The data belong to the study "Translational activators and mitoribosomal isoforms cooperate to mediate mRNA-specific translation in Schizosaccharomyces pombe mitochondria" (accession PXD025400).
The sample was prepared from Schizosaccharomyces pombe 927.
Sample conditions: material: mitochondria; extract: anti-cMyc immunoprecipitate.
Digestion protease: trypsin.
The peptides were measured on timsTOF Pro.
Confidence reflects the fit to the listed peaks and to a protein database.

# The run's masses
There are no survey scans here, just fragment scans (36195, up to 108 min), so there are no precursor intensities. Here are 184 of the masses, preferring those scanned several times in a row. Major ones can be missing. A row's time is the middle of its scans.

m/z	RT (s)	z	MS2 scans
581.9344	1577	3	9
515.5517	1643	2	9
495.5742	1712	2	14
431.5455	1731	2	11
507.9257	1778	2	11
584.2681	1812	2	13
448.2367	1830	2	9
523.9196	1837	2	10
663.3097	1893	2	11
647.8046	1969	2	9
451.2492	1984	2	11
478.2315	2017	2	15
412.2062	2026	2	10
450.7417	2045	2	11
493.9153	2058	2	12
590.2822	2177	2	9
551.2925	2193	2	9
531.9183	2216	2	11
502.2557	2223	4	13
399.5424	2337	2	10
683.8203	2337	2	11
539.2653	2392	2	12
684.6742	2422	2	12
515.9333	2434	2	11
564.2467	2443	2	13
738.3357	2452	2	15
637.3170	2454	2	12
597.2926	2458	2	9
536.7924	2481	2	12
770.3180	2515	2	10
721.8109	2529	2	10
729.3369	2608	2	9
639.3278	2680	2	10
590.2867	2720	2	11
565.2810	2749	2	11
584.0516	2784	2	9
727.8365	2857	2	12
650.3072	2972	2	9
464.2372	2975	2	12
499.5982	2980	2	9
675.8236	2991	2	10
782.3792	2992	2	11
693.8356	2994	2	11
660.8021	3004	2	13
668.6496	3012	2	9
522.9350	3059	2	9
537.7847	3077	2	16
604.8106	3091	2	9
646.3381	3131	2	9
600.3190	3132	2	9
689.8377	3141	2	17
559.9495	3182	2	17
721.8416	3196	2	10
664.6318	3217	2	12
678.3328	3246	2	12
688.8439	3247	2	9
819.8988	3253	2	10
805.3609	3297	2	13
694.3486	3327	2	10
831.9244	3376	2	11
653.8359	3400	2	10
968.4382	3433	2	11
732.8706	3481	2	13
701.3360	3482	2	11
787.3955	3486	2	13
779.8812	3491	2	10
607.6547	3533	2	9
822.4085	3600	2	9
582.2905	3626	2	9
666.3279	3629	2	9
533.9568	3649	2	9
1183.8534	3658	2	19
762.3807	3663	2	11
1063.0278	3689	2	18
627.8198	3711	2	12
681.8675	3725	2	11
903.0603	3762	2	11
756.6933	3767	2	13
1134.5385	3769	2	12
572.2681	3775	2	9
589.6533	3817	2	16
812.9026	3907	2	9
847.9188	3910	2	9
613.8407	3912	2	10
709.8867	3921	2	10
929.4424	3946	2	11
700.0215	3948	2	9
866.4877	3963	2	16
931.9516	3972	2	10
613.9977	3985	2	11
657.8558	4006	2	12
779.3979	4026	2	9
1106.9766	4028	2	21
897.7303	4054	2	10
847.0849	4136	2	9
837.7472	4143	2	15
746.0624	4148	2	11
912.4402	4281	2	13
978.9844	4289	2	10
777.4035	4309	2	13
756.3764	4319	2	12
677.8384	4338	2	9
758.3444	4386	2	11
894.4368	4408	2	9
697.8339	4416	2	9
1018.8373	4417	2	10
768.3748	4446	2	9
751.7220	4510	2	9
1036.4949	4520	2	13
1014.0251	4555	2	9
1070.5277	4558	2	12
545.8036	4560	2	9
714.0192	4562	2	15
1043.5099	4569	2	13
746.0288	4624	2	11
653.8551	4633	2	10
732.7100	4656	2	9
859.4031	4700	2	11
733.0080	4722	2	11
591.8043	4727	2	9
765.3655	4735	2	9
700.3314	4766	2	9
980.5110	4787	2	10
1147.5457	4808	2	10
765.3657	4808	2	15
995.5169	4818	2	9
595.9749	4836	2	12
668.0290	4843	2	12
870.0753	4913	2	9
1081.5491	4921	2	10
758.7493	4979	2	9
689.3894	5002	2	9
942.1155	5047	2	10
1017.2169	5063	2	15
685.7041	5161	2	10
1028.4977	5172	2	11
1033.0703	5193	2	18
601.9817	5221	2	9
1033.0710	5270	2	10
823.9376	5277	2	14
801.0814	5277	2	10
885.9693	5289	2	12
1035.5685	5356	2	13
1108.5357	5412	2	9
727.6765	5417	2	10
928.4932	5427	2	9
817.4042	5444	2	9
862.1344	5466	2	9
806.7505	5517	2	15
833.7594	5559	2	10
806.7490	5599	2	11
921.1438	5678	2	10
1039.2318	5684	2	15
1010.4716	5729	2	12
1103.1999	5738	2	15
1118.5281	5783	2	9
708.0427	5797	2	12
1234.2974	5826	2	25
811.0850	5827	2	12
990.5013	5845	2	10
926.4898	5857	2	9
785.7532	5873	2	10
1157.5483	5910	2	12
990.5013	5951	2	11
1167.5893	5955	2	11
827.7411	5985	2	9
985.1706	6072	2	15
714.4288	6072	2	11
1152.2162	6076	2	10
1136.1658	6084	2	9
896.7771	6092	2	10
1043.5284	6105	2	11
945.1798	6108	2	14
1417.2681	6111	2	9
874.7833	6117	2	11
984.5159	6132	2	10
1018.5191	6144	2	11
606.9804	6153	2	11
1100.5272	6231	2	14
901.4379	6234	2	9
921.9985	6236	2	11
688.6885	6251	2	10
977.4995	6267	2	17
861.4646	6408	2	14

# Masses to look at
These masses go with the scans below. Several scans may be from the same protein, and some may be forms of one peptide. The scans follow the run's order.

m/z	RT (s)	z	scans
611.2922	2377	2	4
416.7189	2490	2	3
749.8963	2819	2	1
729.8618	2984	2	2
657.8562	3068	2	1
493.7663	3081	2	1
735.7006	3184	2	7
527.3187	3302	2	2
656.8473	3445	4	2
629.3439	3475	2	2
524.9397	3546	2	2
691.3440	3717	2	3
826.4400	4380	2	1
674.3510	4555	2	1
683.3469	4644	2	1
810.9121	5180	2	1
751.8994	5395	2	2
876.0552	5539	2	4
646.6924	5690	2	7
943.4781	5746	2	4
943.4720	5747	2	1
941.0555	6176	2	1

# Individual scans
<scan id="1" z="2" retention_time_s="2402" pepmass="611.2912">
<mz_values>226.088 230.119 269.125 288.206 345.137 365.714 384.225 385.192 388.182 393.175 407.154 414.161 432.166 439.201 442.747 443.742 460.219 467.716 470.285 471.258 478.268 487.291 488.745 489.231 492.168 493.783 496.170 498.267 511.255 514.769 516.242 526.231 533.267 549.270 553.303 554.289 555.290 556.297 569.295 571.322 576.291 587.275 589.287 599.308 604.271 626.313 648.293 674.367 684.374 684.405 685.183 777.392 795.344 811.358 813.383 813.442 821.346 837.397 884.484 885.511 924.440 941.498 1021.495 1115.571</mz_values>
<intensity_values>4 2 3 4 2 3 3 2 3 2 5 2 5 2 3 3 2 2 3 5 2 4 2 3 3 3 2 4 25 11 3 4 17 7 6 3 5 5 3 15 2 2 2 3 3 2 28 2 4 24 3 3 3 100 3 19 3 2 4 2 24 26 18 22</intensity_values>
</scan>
Top candidate: AEPIYDQTER (prob. 99%)
Peak labels:
533.267,y4
648.293,y5
811.358,y6
924.440,y7
1021.495,y8
511.255,y8²⁺
388.182,y3-NH3
516.242,y4-NH3
345.137,internal-DQT
407.154,internal-YDQ
489.231,internal-PIYD

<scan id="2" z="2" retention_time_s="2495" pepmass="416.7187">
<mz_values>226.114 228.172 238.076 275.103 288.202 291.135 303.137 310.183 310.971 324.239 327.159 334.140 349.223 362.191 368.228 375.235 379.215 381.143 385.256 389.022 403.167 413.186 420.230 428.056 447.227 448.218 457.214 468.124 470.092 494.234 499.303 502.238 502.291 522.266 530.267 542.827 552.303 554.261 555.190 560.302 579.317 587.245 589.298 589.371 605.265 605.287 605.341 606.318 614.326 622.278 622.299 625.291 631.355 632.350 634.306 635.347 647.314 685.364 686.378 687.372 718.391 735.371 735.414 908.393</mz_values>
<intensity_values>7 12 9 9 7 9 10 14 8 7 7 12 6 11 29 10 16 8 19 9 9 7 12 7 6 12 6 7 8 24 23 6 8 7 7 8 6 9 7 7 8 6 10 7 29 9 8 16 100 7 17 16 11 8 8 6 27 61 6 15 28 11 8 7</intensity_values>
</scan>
Top candidate: FADNPIR (prob. 99%)
Peak labels:
288.202,y2
385.256,y3
499.303,y4
614.326,y5
685.364,y6
334.140,b3
368.228,y3-NH3

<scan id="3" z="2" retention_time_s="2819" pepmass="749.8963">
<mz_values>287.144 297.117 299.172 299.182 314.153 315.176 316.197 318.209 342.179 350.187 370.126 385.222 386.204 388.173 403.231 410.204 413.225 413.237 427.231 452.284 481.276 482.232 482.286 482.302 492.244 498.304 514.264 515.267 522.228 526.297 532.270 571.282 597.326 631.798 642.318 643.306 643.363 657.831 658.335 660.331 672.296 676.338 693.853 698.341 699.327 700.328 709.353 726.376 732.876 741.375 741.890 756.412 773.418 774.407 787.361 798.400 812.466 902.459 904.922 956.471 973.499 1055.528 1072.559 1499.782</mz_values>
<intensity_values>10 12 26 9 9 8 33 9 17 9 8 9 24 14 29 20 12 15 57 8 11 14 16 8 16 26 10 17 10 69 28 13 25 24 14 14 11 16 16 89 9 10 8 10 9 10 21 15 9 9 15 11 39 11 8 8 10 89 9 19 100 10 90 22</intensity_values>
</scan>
Top candidate: LANQVAELQEQQK (prob. 99%)
Peak labels:
403.231,y3
532.270,y4
660.331,y5
773.418,y6
902.459,y7
973.499,y8
1072.559,y9
657.831,y11²⁺
299.172,b3
427.231,b4
526.297,b5
597.326,b6
726.376,b7
385.222,y3-H2O
386.204,y3-NH3
514.264,y4-H2O
642.318,y5-H2O
643.306,y5-NH3
956.471,y8-NH3
1055.528,y9-NH3
410.204,b4-NH3
709.353,b7-NH3
498.304,a5
741.375,precursor-NH3²⁺
342.179,internal-NQV
413.237,internal-VAEL
658.335,y11²⁺ isotope

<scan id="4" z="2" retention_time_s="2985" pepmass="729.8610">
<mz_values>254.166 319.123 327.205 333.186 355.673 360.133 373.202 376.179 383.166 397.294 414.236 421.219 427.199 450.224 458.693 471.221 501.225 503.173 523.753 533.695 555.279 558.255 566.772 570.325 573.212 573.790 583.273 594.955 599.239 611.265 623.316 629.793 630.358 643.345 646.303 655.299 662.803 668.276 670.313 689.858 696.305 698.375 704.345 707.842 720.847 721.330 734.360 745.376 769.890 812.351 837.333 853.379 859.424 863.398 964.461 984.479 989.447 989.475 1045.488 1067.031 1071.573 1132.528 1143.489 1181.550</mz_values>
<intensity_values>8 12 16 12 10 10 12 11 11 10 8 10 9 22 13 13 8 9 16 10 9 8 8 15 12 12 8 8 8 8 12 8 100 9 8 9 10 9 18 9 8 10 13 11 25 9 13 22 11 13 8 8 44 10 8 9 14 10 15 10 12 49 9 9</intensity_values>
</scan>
Top candidate: VNLSGENDPSLASR (prob. 99%)
Peak labels:
333.186,y3
630.358,y6
745.376,y7
373.202,y7²⁺
859.424,y8
1045.488,y10
1132.528,y11
566.772,y11²⁺
623.316,y12²⁺
327.205,b3
414.236,b4
421.219,y8-H2O²⁺
558.255,y11-NH3²⁺
583.273,b6-NH3
812.351,b8-NH3
720.847,precursor-H2O²⁺

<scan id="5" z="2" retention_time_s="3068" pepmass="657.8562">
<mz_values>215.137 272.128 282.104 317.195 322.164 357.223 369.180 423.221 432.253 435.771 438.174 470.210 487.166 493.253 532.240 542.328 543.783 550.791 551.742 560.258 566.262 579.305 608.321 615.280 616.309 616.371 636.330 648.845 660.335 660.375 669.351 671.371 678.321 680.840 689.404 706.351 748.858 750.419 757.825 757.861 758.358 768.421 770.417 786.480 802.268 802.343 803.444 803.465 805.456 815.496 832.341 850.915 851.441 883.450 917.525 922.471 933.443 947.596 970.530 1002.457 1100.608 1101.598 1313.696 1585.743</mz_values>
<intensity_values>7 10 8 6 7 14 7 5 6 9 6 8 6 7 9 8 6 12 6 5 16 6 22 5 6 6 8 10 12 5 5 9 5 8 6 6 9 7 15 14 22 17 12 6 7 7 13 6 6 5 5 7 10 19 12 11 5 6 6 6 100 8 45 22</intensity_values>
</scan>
Top candidate: VDPSLNKEVWK (prob. 99%)
Peak labels:
432.253,y3
689.404,y5
803.444,y6
1100.608,y9
608.321,y10²⁺
883.450,b8
648.845,precursor-H2O²⁺
669.351,internal-PSLNKE

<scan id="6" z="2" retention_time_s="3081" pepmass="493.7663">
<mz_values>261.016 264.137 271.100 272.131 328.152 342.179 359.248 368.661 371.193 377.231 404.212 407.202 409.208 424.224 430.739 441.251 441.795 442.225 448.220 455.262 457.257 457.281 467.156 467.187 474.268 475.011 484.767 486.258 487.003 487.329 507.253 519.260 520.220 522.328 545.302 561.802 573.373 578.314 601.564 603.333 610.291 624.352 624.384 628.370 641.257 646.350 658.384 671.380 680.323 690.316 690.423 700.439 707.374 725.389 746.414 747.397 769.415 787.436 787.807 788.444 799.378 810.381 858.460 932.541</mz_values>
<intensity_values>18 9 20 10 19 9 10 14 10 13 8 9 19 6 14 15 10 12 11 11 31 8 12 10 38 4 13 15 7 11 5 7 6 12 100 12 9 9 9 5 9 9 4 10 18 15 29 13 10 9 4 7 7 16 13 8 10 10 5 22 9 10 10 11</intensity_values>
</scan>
Top candidate: QAELADLAR (prob. 99%)
Peak labels:
474.268,y4
545.302,y5
658.384,y6
787.436,y7
858.460,y8
442.225,b4
769.415,y7-H2O
424.224,b4-H2O
610.291,b6-H2O
484.767,precursor-H2O²⁺
371.193,internal-ADLA

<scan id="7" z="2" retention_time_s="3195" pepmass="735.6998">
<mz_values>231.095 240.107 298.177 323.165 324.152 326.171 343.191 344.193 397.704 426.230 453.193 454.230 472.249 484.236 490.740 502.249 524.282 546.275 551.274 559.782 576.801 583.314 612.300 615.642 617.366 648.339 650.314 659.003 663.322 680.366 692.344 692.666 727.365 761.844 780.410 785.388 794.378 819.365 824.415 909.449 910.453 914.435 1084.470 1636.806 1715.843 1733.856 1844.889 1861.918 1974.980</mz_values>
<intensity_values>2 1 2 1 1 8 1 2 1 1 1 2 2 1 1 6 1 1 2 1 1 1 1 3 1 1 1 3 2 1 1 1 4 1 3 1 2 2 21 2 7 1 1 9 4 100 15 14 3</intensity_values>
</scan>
Top candidate: unidentified

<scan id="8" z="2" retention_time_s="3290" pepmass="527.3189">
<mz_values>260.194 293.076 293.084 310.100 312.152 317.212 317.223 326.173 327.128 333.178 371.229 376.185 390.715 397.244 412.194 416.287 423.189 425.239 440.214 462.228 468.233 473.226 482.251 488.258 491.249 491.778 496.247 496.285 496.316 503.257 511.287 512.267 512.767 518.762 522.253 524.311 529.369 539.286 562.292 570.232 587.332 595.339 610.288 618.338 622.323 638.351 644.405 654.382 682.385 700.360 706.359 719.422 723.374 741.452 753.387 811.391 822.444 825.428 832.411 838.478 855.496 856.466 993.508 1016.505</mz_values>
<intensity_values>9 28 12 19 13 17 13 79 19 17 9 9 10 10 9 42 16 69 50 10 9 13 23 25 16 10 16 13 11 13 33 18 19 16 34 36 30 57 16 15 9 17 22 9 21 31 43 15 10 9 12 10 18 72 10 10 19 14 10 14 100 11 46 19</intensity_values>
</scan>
Top candidate: VVNPDIVVAK (prob. 99%)
Peak labels:
317.223,y3
416.287,y4
529.369,y5
644.405,y6
741.452,y7
371.229,y7²⁺
855.496,y8
638.351,b6
326.173,internal-PDI
327.128,internal-NPD
425.239,internal-PDIV
440.214,internal-NPDI
524.311,internal-PDIVV

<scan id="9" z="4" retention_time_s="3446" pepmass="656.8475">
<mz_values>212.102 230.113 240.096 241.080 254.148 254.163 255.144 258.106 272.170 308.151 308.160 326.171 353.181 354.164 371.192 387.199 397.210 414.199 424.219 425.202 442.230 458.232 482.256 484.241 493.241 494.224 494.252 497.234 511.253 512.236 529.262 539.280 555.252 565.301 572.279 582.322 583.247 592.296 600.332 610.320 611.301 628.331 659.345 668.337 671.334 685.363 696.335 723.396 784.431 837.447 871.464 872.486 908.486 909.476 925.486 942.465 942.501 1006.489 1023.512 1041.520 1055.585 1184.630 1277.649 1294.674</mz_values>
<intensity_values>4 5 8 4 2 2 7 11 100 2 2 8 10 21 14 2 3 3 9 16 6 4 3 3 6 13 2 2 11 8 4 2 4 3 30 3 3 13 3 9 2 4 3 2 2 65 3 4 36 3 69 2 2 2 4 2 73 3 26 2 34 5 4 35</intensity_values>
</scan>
Top candidate: not identified
A peptide near this m/z would explain some peaks: QEIASVINADPR [z=2] - b2 258.106, y2 272.170, b3 371.192, y3 387.199, b4 442.230, y4 458.232, b5 529.262, y5 572.279, b6 628.331, y6 685.363, y7 784.431, y8 871.464, y9 942.501, b10 1041.520, y10 1055.585, y11 1184.630

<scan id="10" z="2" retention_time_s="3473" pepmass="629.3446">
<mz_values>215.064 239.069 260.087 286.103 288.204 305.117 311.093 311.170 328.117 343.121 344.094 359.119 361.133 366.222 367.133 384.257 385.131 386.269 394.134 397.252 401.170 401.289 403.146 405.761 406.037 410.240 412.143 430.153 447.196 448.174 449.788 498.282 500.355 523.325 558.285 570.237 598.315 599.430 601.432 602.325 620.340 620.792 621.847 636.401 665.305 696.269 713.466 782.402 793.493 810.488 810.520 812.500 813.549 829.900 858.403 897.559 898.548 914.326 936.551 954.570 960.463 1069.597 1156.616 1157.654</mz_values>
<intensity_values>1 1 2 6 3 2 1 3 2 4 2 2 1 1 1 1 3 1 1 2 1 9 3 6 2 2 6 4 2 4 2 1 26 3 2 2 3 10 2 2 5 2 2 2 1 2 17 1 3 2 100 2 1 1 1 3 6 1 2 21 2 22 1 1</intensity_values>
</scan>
Top candidate: TSDGSPNVVLIR (prob. 99%)
Peak labels:
288.204,y2
401.289,y3
500.355,y4
599.430,y5
713.466,y6
810.520,y7
405.761,y7²⁺
897.559,y8
954.570,y9
1069.597,y10
1156.616,y11
361.133,b4
448.174,b5
384.257,y3-NH3
793.493,y7-NH3
397.252,y7-NH3²⁺
936.551,y9-H2O
286.103,b3-H2O
343.121,b4-H2O
430.153,b5-H2O
620.340,precursor-H2O²⁺
260.087,internal-SDG
311.170,internal-PNV
410.240,internal-PNVV
523.325,internal-PNVVL

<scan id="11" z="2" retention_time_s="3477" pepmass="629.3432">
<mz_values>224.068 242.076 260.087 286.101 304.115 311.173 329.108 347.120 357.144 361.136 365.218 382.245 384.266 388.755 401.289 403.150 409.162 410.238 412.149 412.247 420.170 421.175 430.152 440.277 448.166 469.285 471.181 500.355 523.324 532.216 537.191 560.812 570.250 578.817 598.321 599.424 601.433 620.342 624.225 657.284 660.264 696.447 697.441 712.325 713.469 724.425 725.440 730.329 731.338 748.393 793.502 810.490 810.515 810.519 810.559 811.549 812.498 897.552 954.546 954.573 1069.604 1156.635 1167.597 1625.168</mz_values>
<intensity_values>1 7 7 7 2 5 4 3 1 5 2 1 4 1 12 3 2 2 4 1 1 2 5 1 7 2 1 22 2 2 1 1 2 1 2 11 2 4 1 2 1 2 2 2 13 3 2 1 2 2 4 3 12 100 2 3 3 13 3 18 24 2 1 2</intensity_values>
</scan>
Same precursor as scan 10 and at about the same time. The peaks in common include that scan's y4, y5, y6, y7, y8, y9, y10 and y11.
Top candidate: TSDGSPNVVLIR (prob. 99%)
Peak labels:
401.289,y3
500.355,y4
599.424,y5
713.469,y6
810.519,y7
897.552,y8
954.573,y9
1069.604,y10
1156.635,y11
578.817,y11²⁺
304.115,b3
361.136,b4
448.166,b5
384.266,y3-NH3
696.447,y6-NH3
793.502,y7-NH3
440.277,y8-H2O²⁺
286.101,b3-H2O
430.152,b5-H2O
420.170,a5
620.342,precursor-H2O²⁺
242.076,internal-SDG-H2O
260.087,internal-SDG
311.173,internal-PNV
347.120,internal-SDGS
357.144,internal-DGSP
410.238,internal-PNVV
523.324,internal-PNVVL

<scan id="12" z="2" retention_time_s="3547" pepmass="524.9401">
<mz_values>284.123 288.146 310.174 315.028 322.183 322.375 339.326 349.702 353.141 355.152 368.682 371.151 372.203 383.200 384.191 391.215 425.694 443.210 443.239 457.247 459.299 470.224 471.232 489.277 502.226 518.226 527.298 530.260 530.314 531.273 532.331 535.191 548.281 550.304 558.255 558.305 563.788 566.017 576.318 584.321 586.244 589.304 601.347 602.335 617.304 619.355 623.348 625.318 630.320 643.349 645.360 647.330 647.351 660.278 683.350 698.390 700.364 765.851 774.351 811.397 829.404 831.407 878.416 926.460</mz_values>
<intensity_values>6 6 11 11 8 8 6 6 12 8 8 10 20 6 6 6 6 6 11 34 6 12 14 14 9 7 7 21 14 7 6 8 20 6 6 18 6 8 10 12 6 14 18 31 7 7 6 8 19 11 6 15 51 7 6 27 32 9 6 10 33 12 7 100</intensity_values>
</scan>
Top candidate: no confident match

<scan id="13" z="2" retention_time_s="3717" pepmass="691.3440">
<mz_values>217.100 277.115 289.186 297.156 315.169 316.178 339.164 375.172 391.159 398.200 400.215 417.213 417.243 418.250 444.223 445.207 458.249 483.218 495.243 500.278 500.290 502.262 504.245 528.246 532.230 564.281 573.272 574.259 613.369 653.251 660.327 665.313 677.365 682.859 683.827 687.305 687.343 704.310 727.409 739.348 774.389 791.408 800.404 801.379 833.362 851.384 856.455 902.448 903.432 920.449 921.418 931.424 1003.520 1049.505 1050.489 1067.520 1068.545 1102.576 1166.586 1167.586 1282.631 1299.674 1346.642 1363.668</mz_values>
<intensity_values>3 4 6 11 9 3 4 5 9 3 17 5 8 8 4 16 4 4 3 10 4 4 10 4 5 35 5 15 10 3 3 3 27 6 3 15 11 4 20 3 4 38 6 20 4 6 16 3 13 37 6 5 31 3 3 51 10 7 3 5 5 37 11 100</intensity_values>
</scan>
Top candidate: QSVFENIM[+15.9949]QAAK (prob. 99%)
Peak labels:
289.186,y3
417.243,y4
564.281,y5
677.365,y6
791.408,y7
920.449,y8
1067.520,y9
1166.586,y10
315.169,b3
400.215,y4-NH3
613.369,y6-CH4SO
727.409,y7-CH4SO
856.455,y8-CH4SO
902.448,y8-H2O
1003.520,y9-CH4SO
1049.505,y9-H2O
1050.489,y9-NH3
297.156,b3-H2O
444.223,b4-H2O
445.207,b4-NH3
573.272,b5-H2O
687.305,b6-H2O
801.379,b7-NH3
375.172,internal-NIM[+15.9949]
391.159,internal-FEN
504.245,internal-FENI

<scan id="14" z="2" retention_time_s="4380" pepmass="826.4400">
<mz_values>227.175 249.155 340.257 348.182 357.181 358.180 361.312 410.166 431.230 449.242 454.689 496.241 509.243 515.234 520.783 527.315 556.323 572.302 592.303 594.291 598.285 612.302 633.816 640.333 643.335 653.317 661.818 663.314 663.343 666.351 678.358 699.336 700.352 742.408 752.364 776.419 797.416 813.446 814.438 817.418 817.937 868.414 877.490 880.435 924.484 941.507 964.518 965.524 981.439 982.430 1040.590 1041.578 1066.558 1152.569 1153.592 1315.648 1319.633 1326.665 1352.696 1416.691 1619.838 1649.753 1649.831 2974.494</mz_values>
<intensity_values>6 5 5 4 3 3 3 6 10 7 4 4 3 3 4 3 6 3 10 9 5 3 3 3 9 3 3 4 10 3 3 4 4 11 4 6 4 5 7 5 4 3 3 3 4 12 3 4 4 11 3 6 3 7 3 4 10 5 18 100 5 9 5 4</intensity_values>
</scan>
Top candidate: ALYTYVQAVDVANPK (prob. 90%)
Peak labels:
643.335,y6
742.408,y7
813.446,y8
941.507,y9
1040.590,y10
520.783,y10²⁺
449.242,b4
612.302,b5
924.484,y9-NH3
431.230,b4-H2O
594.291,b5-H2O
817.418,precursor-H2O²⁺
817.937,precursor-NH3²⁺

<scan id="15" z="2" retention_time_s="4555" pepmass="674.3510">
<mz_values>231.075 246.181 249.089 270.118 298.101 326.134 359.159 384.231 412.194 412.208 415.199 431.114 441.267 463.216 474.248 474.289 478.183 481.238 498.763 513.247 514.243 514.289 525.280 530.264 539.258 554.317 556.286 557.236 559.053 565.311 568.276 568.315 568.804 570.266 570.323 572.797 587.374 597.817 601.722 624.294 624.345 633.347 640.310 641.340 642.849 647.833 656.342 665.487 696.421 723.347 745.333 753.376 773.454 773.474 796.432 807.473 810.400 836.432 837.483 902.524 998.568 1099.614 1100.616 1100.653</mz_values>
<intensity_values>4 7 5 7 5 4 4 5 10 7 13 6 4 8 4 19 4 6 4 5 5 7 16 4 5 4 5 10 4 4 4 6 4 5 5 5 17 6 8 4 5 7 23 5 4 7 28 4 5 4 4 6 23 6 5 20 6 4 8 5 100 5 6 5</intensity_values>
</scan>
Top candidate: M[+15.9949]TTPQWIDIVK (prob. 99%)
Peak labels:
246.181,y2
474.289,y4
587.374,y5
773.454,y6
998.568,y8
1099.614,y9
249.089,b2
231.075,b2-H2O
557.236,b5-H2O
412.194,internal-PQW
415.199,internal-WID
441.267,internal-IDIV
513.247,internal-TPQW
525.280,internal-PQWI
640.310,internal-PQWID
1100.616,y9 isotope

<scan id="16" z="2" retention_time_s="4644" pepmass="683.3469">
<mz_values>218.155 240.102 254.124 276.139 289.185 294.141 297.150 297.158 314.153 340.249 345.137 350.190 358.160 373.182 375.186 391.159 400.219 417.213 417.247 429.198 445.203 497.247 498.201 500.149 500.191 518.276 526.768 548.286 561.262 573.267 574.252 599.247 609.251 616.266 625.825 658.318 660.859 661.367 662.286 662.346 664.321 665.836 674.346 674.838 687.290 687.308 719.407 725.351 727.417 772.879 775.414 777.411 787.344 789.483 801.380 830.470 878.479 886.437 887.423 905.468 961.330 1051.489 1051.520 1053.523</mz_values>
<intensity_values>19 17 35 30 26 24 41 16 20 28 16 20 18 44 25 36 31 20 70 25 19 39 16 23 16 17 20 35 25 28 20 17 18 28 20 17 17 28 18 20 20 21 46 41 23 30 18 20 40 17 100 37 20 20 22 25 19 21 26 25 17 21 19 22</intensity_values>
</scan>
Compared with scan 13, the neutral mass is about 15.99 Da lighter. The peaks in common include scan 13's y3 and y4. Moved by the same mass: that scan's y5 to 548.286, y6 to 661.367, y7 to 775.414, y9 to 1051.520.
Top candidate: QSVFENIMQAAK (prob. 99%)
Peak labels:
289.185,y3
417.247,y4
548.286,y5
661.367,y6
775.414,y7
1051.520,y9
400.219,y4-NH3
886.437,y8-H2O
887.423,y8-NH3
297.158,b3-H2O
445.203,b4-NH3
573.267,b5-H2O
574.252,b5-NH3
687.308,b6-H2O
801.380,b7-NH3
674.346,precursor-H2O²⁺
674.838,precursor-NH3²⁺
391.159,internal-FEN

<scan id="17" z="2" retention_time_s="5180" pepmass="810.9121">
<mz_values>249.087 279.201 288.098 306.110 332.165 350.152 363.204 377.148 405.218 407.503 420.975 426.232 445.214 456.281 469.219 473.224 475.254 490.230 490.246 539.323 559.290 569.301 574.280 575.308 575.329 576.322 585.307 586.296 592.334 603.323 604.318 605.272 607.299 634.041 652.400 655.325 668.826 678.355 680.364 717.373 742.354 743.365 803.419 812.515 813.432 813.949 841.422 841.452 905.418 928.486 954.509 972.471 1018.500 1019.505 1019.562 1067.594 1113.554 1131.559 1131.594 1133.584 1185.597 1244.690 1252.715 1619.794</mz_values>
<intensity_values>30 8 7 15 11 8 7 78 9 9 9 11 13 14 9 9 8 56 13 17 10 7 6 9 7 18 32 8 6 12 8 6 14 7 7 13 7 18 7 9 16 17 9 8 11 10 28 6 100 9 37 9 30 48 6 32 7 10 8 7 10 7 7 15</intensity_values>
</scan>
Top candidate: M[+15.9949]TGALILYSSVFM[+15.9949]R (prob. 99%)
Peak labels:
469.219,y3
655.325,y5
742.354,y6
905.418,y7
1018.500,y8
1131.594,y9
1244.690,y10
249.087,b2
306.110,b3
377.148,b4
490.230,b5
603.323,b6
841.422,y7-CH4SO
954.509,y8-CH4SO
678.355,y12-NH3²⁺
288.098,b3-H2O
426.232,b5-CH4SO
585.307,b6-H2O
652.400,b7-CH4SO

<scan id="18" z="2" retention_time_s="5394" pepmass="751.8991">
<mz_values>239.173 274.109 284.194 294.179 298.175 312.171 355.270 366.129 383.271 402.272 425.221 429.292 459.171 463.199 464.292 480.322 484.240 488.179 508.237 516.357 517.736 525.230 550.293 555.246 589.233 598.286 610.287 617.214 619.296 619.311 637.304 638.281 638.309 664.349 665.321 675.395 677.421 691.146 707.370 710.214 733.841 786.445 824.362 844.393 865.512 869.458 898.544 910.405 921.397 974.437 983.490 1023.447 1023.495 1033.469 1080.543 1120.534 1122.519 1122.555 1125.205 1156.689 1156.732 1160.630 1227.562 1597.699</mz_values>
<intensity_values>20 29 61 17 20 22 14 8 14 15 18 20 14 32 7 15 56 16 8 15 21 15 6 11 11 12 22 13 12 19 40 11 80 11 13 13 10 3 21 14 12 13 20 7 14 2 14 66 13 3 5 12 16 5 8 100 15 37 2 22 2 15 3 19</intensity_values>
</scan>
Top candidate: IGLVPISADPDMFK (prob. 99%)
Peak labels:
294.179,y2
425.221,y3
637.304,y5
910.405,y8
1023.495,y9
1120.534,y10
284.194,b3
383.271,b4
480.322,b5
619.296,y5-H2O
355.270,a4
298.175,internal-PIS
484.240,internal-PISAD

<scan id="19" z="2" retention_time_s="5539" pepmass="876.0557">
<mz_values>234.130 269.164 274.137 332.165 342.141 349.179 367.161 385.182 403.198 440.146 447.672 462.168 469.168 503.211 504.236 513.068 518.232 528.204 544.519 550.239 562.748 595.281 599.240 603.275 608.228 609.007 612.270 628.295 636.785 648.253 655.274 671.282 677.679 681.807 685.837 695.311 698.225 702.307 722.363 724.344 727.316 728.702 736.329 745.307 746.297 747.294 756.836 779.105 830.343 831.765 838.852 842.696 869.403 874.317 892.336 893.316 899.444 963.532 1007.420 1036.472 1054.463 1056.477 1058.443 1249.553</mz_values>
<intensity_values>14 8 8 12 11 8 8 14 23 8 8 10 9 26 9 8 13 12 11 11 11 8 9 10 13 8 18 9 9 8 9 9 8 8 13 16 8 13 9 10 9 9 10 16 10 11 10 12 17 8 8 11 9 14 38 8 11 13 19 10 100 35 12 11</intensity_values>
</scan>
Top candidate: none found

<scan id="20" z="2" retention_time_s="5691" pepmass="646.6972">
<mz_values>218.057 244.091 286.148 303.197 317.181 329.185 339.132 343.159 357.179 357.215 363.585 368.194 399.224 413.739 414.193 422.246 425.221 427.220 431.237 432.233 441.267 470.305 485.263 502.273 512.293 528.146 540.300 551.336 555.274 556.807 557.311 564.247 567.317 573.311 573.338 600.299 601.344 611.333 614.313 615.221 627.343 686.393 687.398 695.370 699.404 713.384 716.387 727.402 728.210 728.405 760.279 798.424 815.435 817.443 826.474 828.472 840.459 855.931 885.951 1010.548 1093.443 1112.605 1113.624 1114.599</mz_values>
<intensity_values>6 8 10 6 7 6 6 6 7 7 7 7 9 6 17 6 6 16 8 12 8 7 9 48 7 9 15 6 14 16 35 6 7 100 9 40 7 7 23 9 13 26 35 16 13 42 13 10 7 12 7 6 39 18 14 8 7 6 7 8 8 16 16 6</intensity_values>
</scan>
Top candidate: none found

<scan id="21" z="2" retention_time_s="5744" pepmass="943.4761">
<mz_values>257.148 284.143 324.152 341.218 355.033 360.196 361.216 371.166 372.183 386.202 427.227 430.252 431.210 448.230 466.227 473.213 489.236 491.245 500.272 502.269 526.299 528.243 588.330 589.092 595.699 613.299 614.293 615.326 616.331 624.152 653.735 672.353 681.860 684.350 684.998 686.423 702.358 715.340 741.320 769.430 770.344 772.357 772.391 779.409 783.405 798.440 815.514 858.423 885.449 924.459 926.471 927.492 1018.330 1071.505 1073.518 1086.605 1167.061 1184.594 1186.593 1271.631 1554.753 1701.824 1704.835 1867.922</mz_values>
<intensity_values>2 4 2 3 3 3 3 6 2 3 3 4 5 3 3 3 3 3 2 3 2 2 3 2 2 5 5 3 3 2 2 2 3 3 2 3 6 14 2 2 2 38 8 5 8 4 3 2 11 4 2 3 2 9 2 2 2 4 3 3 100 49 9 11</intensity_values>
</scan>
Top candidate: AIFPWSLEGLGPEEANR (prob. 99%)
Peak labels:
360.196,y3
489.236,y4
715.340,y6
772.357,y7
885.449,y8
1071.505,y10
1184.594,y11
1271.631,y12
1554.753,y14
1701.824,y15
615.326,b5
702.358,b6
924.459,y9-H2O
684.350,b6-H2O
926.471,b8-H2O
431.210,internal-FPW
613.299,internal-PWSLE

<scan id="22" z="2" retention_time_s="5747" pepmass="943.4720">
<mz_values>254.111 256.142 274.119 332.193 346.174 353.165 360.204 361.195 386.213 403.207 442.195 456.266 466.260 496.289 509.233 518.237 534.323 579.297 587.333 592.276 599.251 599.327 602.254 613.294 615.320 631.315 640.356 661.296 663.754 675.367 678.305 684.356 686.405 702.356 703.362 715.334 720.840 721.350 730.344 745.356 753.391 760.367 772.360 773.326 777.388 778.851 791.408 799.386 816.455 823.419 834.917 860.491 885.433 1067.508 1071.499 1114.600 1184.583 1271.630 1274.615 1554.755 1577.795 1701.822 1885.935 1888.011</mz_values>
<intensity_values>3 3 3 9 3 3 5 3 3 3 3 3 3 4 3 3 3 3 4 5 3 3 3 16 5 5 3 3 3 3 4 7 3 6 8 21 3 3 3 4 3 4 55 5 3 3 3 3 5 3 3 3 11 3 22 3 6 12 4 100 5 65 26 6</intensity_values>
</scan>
The same precursor as scan 21 and at about the same time. The peaks in common include scan 21's y6, y7, y8, y10, y11, y12, y14 and y15.
Top candidate: AIFPWSLEGLGPEEANR (prob. 99%)
Peak labels:
360.204,y3
715.334,y6
772.360,y7
885.433,y8
1071.499,y10
1184.583,y11
1271.630,y12
1554.755,y14
1701.822,y15
332.193,b3
615.320,b5
702.356,b6
1114.600,b10
720.840,y13-NH3²⁺
684.356,b6-H2O
587.333,a5
1885.935,precursor
274.119,internal-WS
518.237,internal-FPWS
613.294,internal-PWSLE

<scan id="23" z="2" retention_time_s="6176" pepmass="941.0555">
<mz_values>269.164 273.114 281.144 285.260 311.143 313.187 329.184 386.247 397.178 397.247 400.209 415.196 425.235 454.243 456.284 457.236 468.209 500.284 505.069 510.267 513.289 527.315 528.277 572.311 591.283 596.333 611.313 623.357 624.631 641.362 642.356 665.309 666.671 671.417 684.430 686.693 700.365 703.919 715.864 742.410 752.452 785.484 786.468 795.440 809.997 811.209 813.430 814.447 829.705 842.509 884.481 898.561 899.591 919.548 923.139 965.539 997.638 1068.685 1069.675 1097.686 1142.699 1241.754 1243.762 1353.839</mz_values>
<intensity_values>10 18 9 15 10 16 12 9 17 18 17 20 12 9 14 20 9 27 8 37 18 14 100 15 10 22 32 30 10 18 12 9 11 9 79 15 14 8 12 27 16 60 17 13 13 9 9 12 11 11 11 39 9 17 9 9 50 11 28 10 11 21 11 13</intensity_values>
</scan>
Top candidate: GAALSGAITAAVLTPLDVIK (prob. 99%)
Peak labels:
684.430,y6
785.484,y7
898.561,y8
997.638,y9
1353.839,y13
313.187,b4
457.236,b6
528.277,b7
641.362,b8
742.410,b9
884.481,b11
456.284,y4-H2O
510.267,b7-H2O
623.357,b8-H2O
795.440,b10-H2O
965.539,b12-H2O
500.284,a7
329.184,internal-ALSG

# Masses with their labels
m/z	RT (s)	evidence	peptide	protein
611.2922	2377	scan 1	AEPIYDQTER	mug86
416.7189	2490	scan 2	FADNPIR	rpc40
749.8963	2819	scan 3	LANQVAELQEQQK	mug86
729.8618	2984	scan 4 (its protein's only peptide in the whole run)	VNLSGENDPSLASR	srk1 (rests on one peptide)
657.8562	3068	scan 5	VDPSLNKEVWK	rpl31
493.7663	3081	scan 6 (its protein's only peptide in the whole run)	QAELADLAR	arc2 (rests on one peptide)
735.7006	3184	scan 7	not assigned	-
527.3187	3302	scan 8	VVNPDIVVAK	rpc40
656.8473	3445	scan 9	not assigned	-
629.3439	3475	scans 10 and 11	TSDGSPNVVLIR	mug86
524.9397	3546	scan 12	not assigned	-
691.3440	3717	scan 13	QSVFENIM[+15.9949]QAAK	mpc1
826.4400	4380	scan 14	ALYTYVQAVDVANPK	rpl31
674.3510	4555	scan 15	M[+15.9949]TTPQWIDIVK	rps1901 (or a close relative)
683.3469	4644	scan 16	QSVFENIMQAAK	mpc1
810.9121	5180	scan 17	M[+15.9949]TGALILYSSVFM[+15.9949]R	mpc1
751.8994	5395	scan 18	IGLVPISADPDMFK	rpc40
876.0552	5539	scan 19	not assigned	-
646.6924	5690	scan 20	not assigned	-
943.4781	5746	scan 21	AIFPWSLEGLGPEEANR	mug86
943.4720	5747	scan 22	AIFPWSLEGLGPEEANR	mug86
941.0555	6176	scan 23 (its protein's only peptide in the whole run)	GAALSGAITAAVLTPLDVIK	SPBC1271.11 (rests on one peptide)

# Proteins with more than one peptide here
- Scans 1, 3, 10, 11, 21 and 22: 4 peptides of Meiotically up-regulated gene 86 protein (mug86, O14201). These scans cover residues 46-68, 235-246 and 280-296 of its 304 residues.
- Scans 2, 8 and 18: 3 peptides of DNA-directed RNA polymerases I and III subunit RPAC1 (rpc40, O94616). These scans cover residues 107-120 and 186-202 of its 348 residues.
- Scans 5 and 14: 2 peptides of Large ribosomal subunit protein eL31 (rpl31, Q9URX6). These scans cover residues 56-66 and 91-105 of its 113 residues.
- Scans 13, 16 and 17: 2 peptides of Probable mitochondrial pyruvate carrier 1 (mpc1, O74847). These scans cover residues 65-78 and 121-132 of its 141 residues.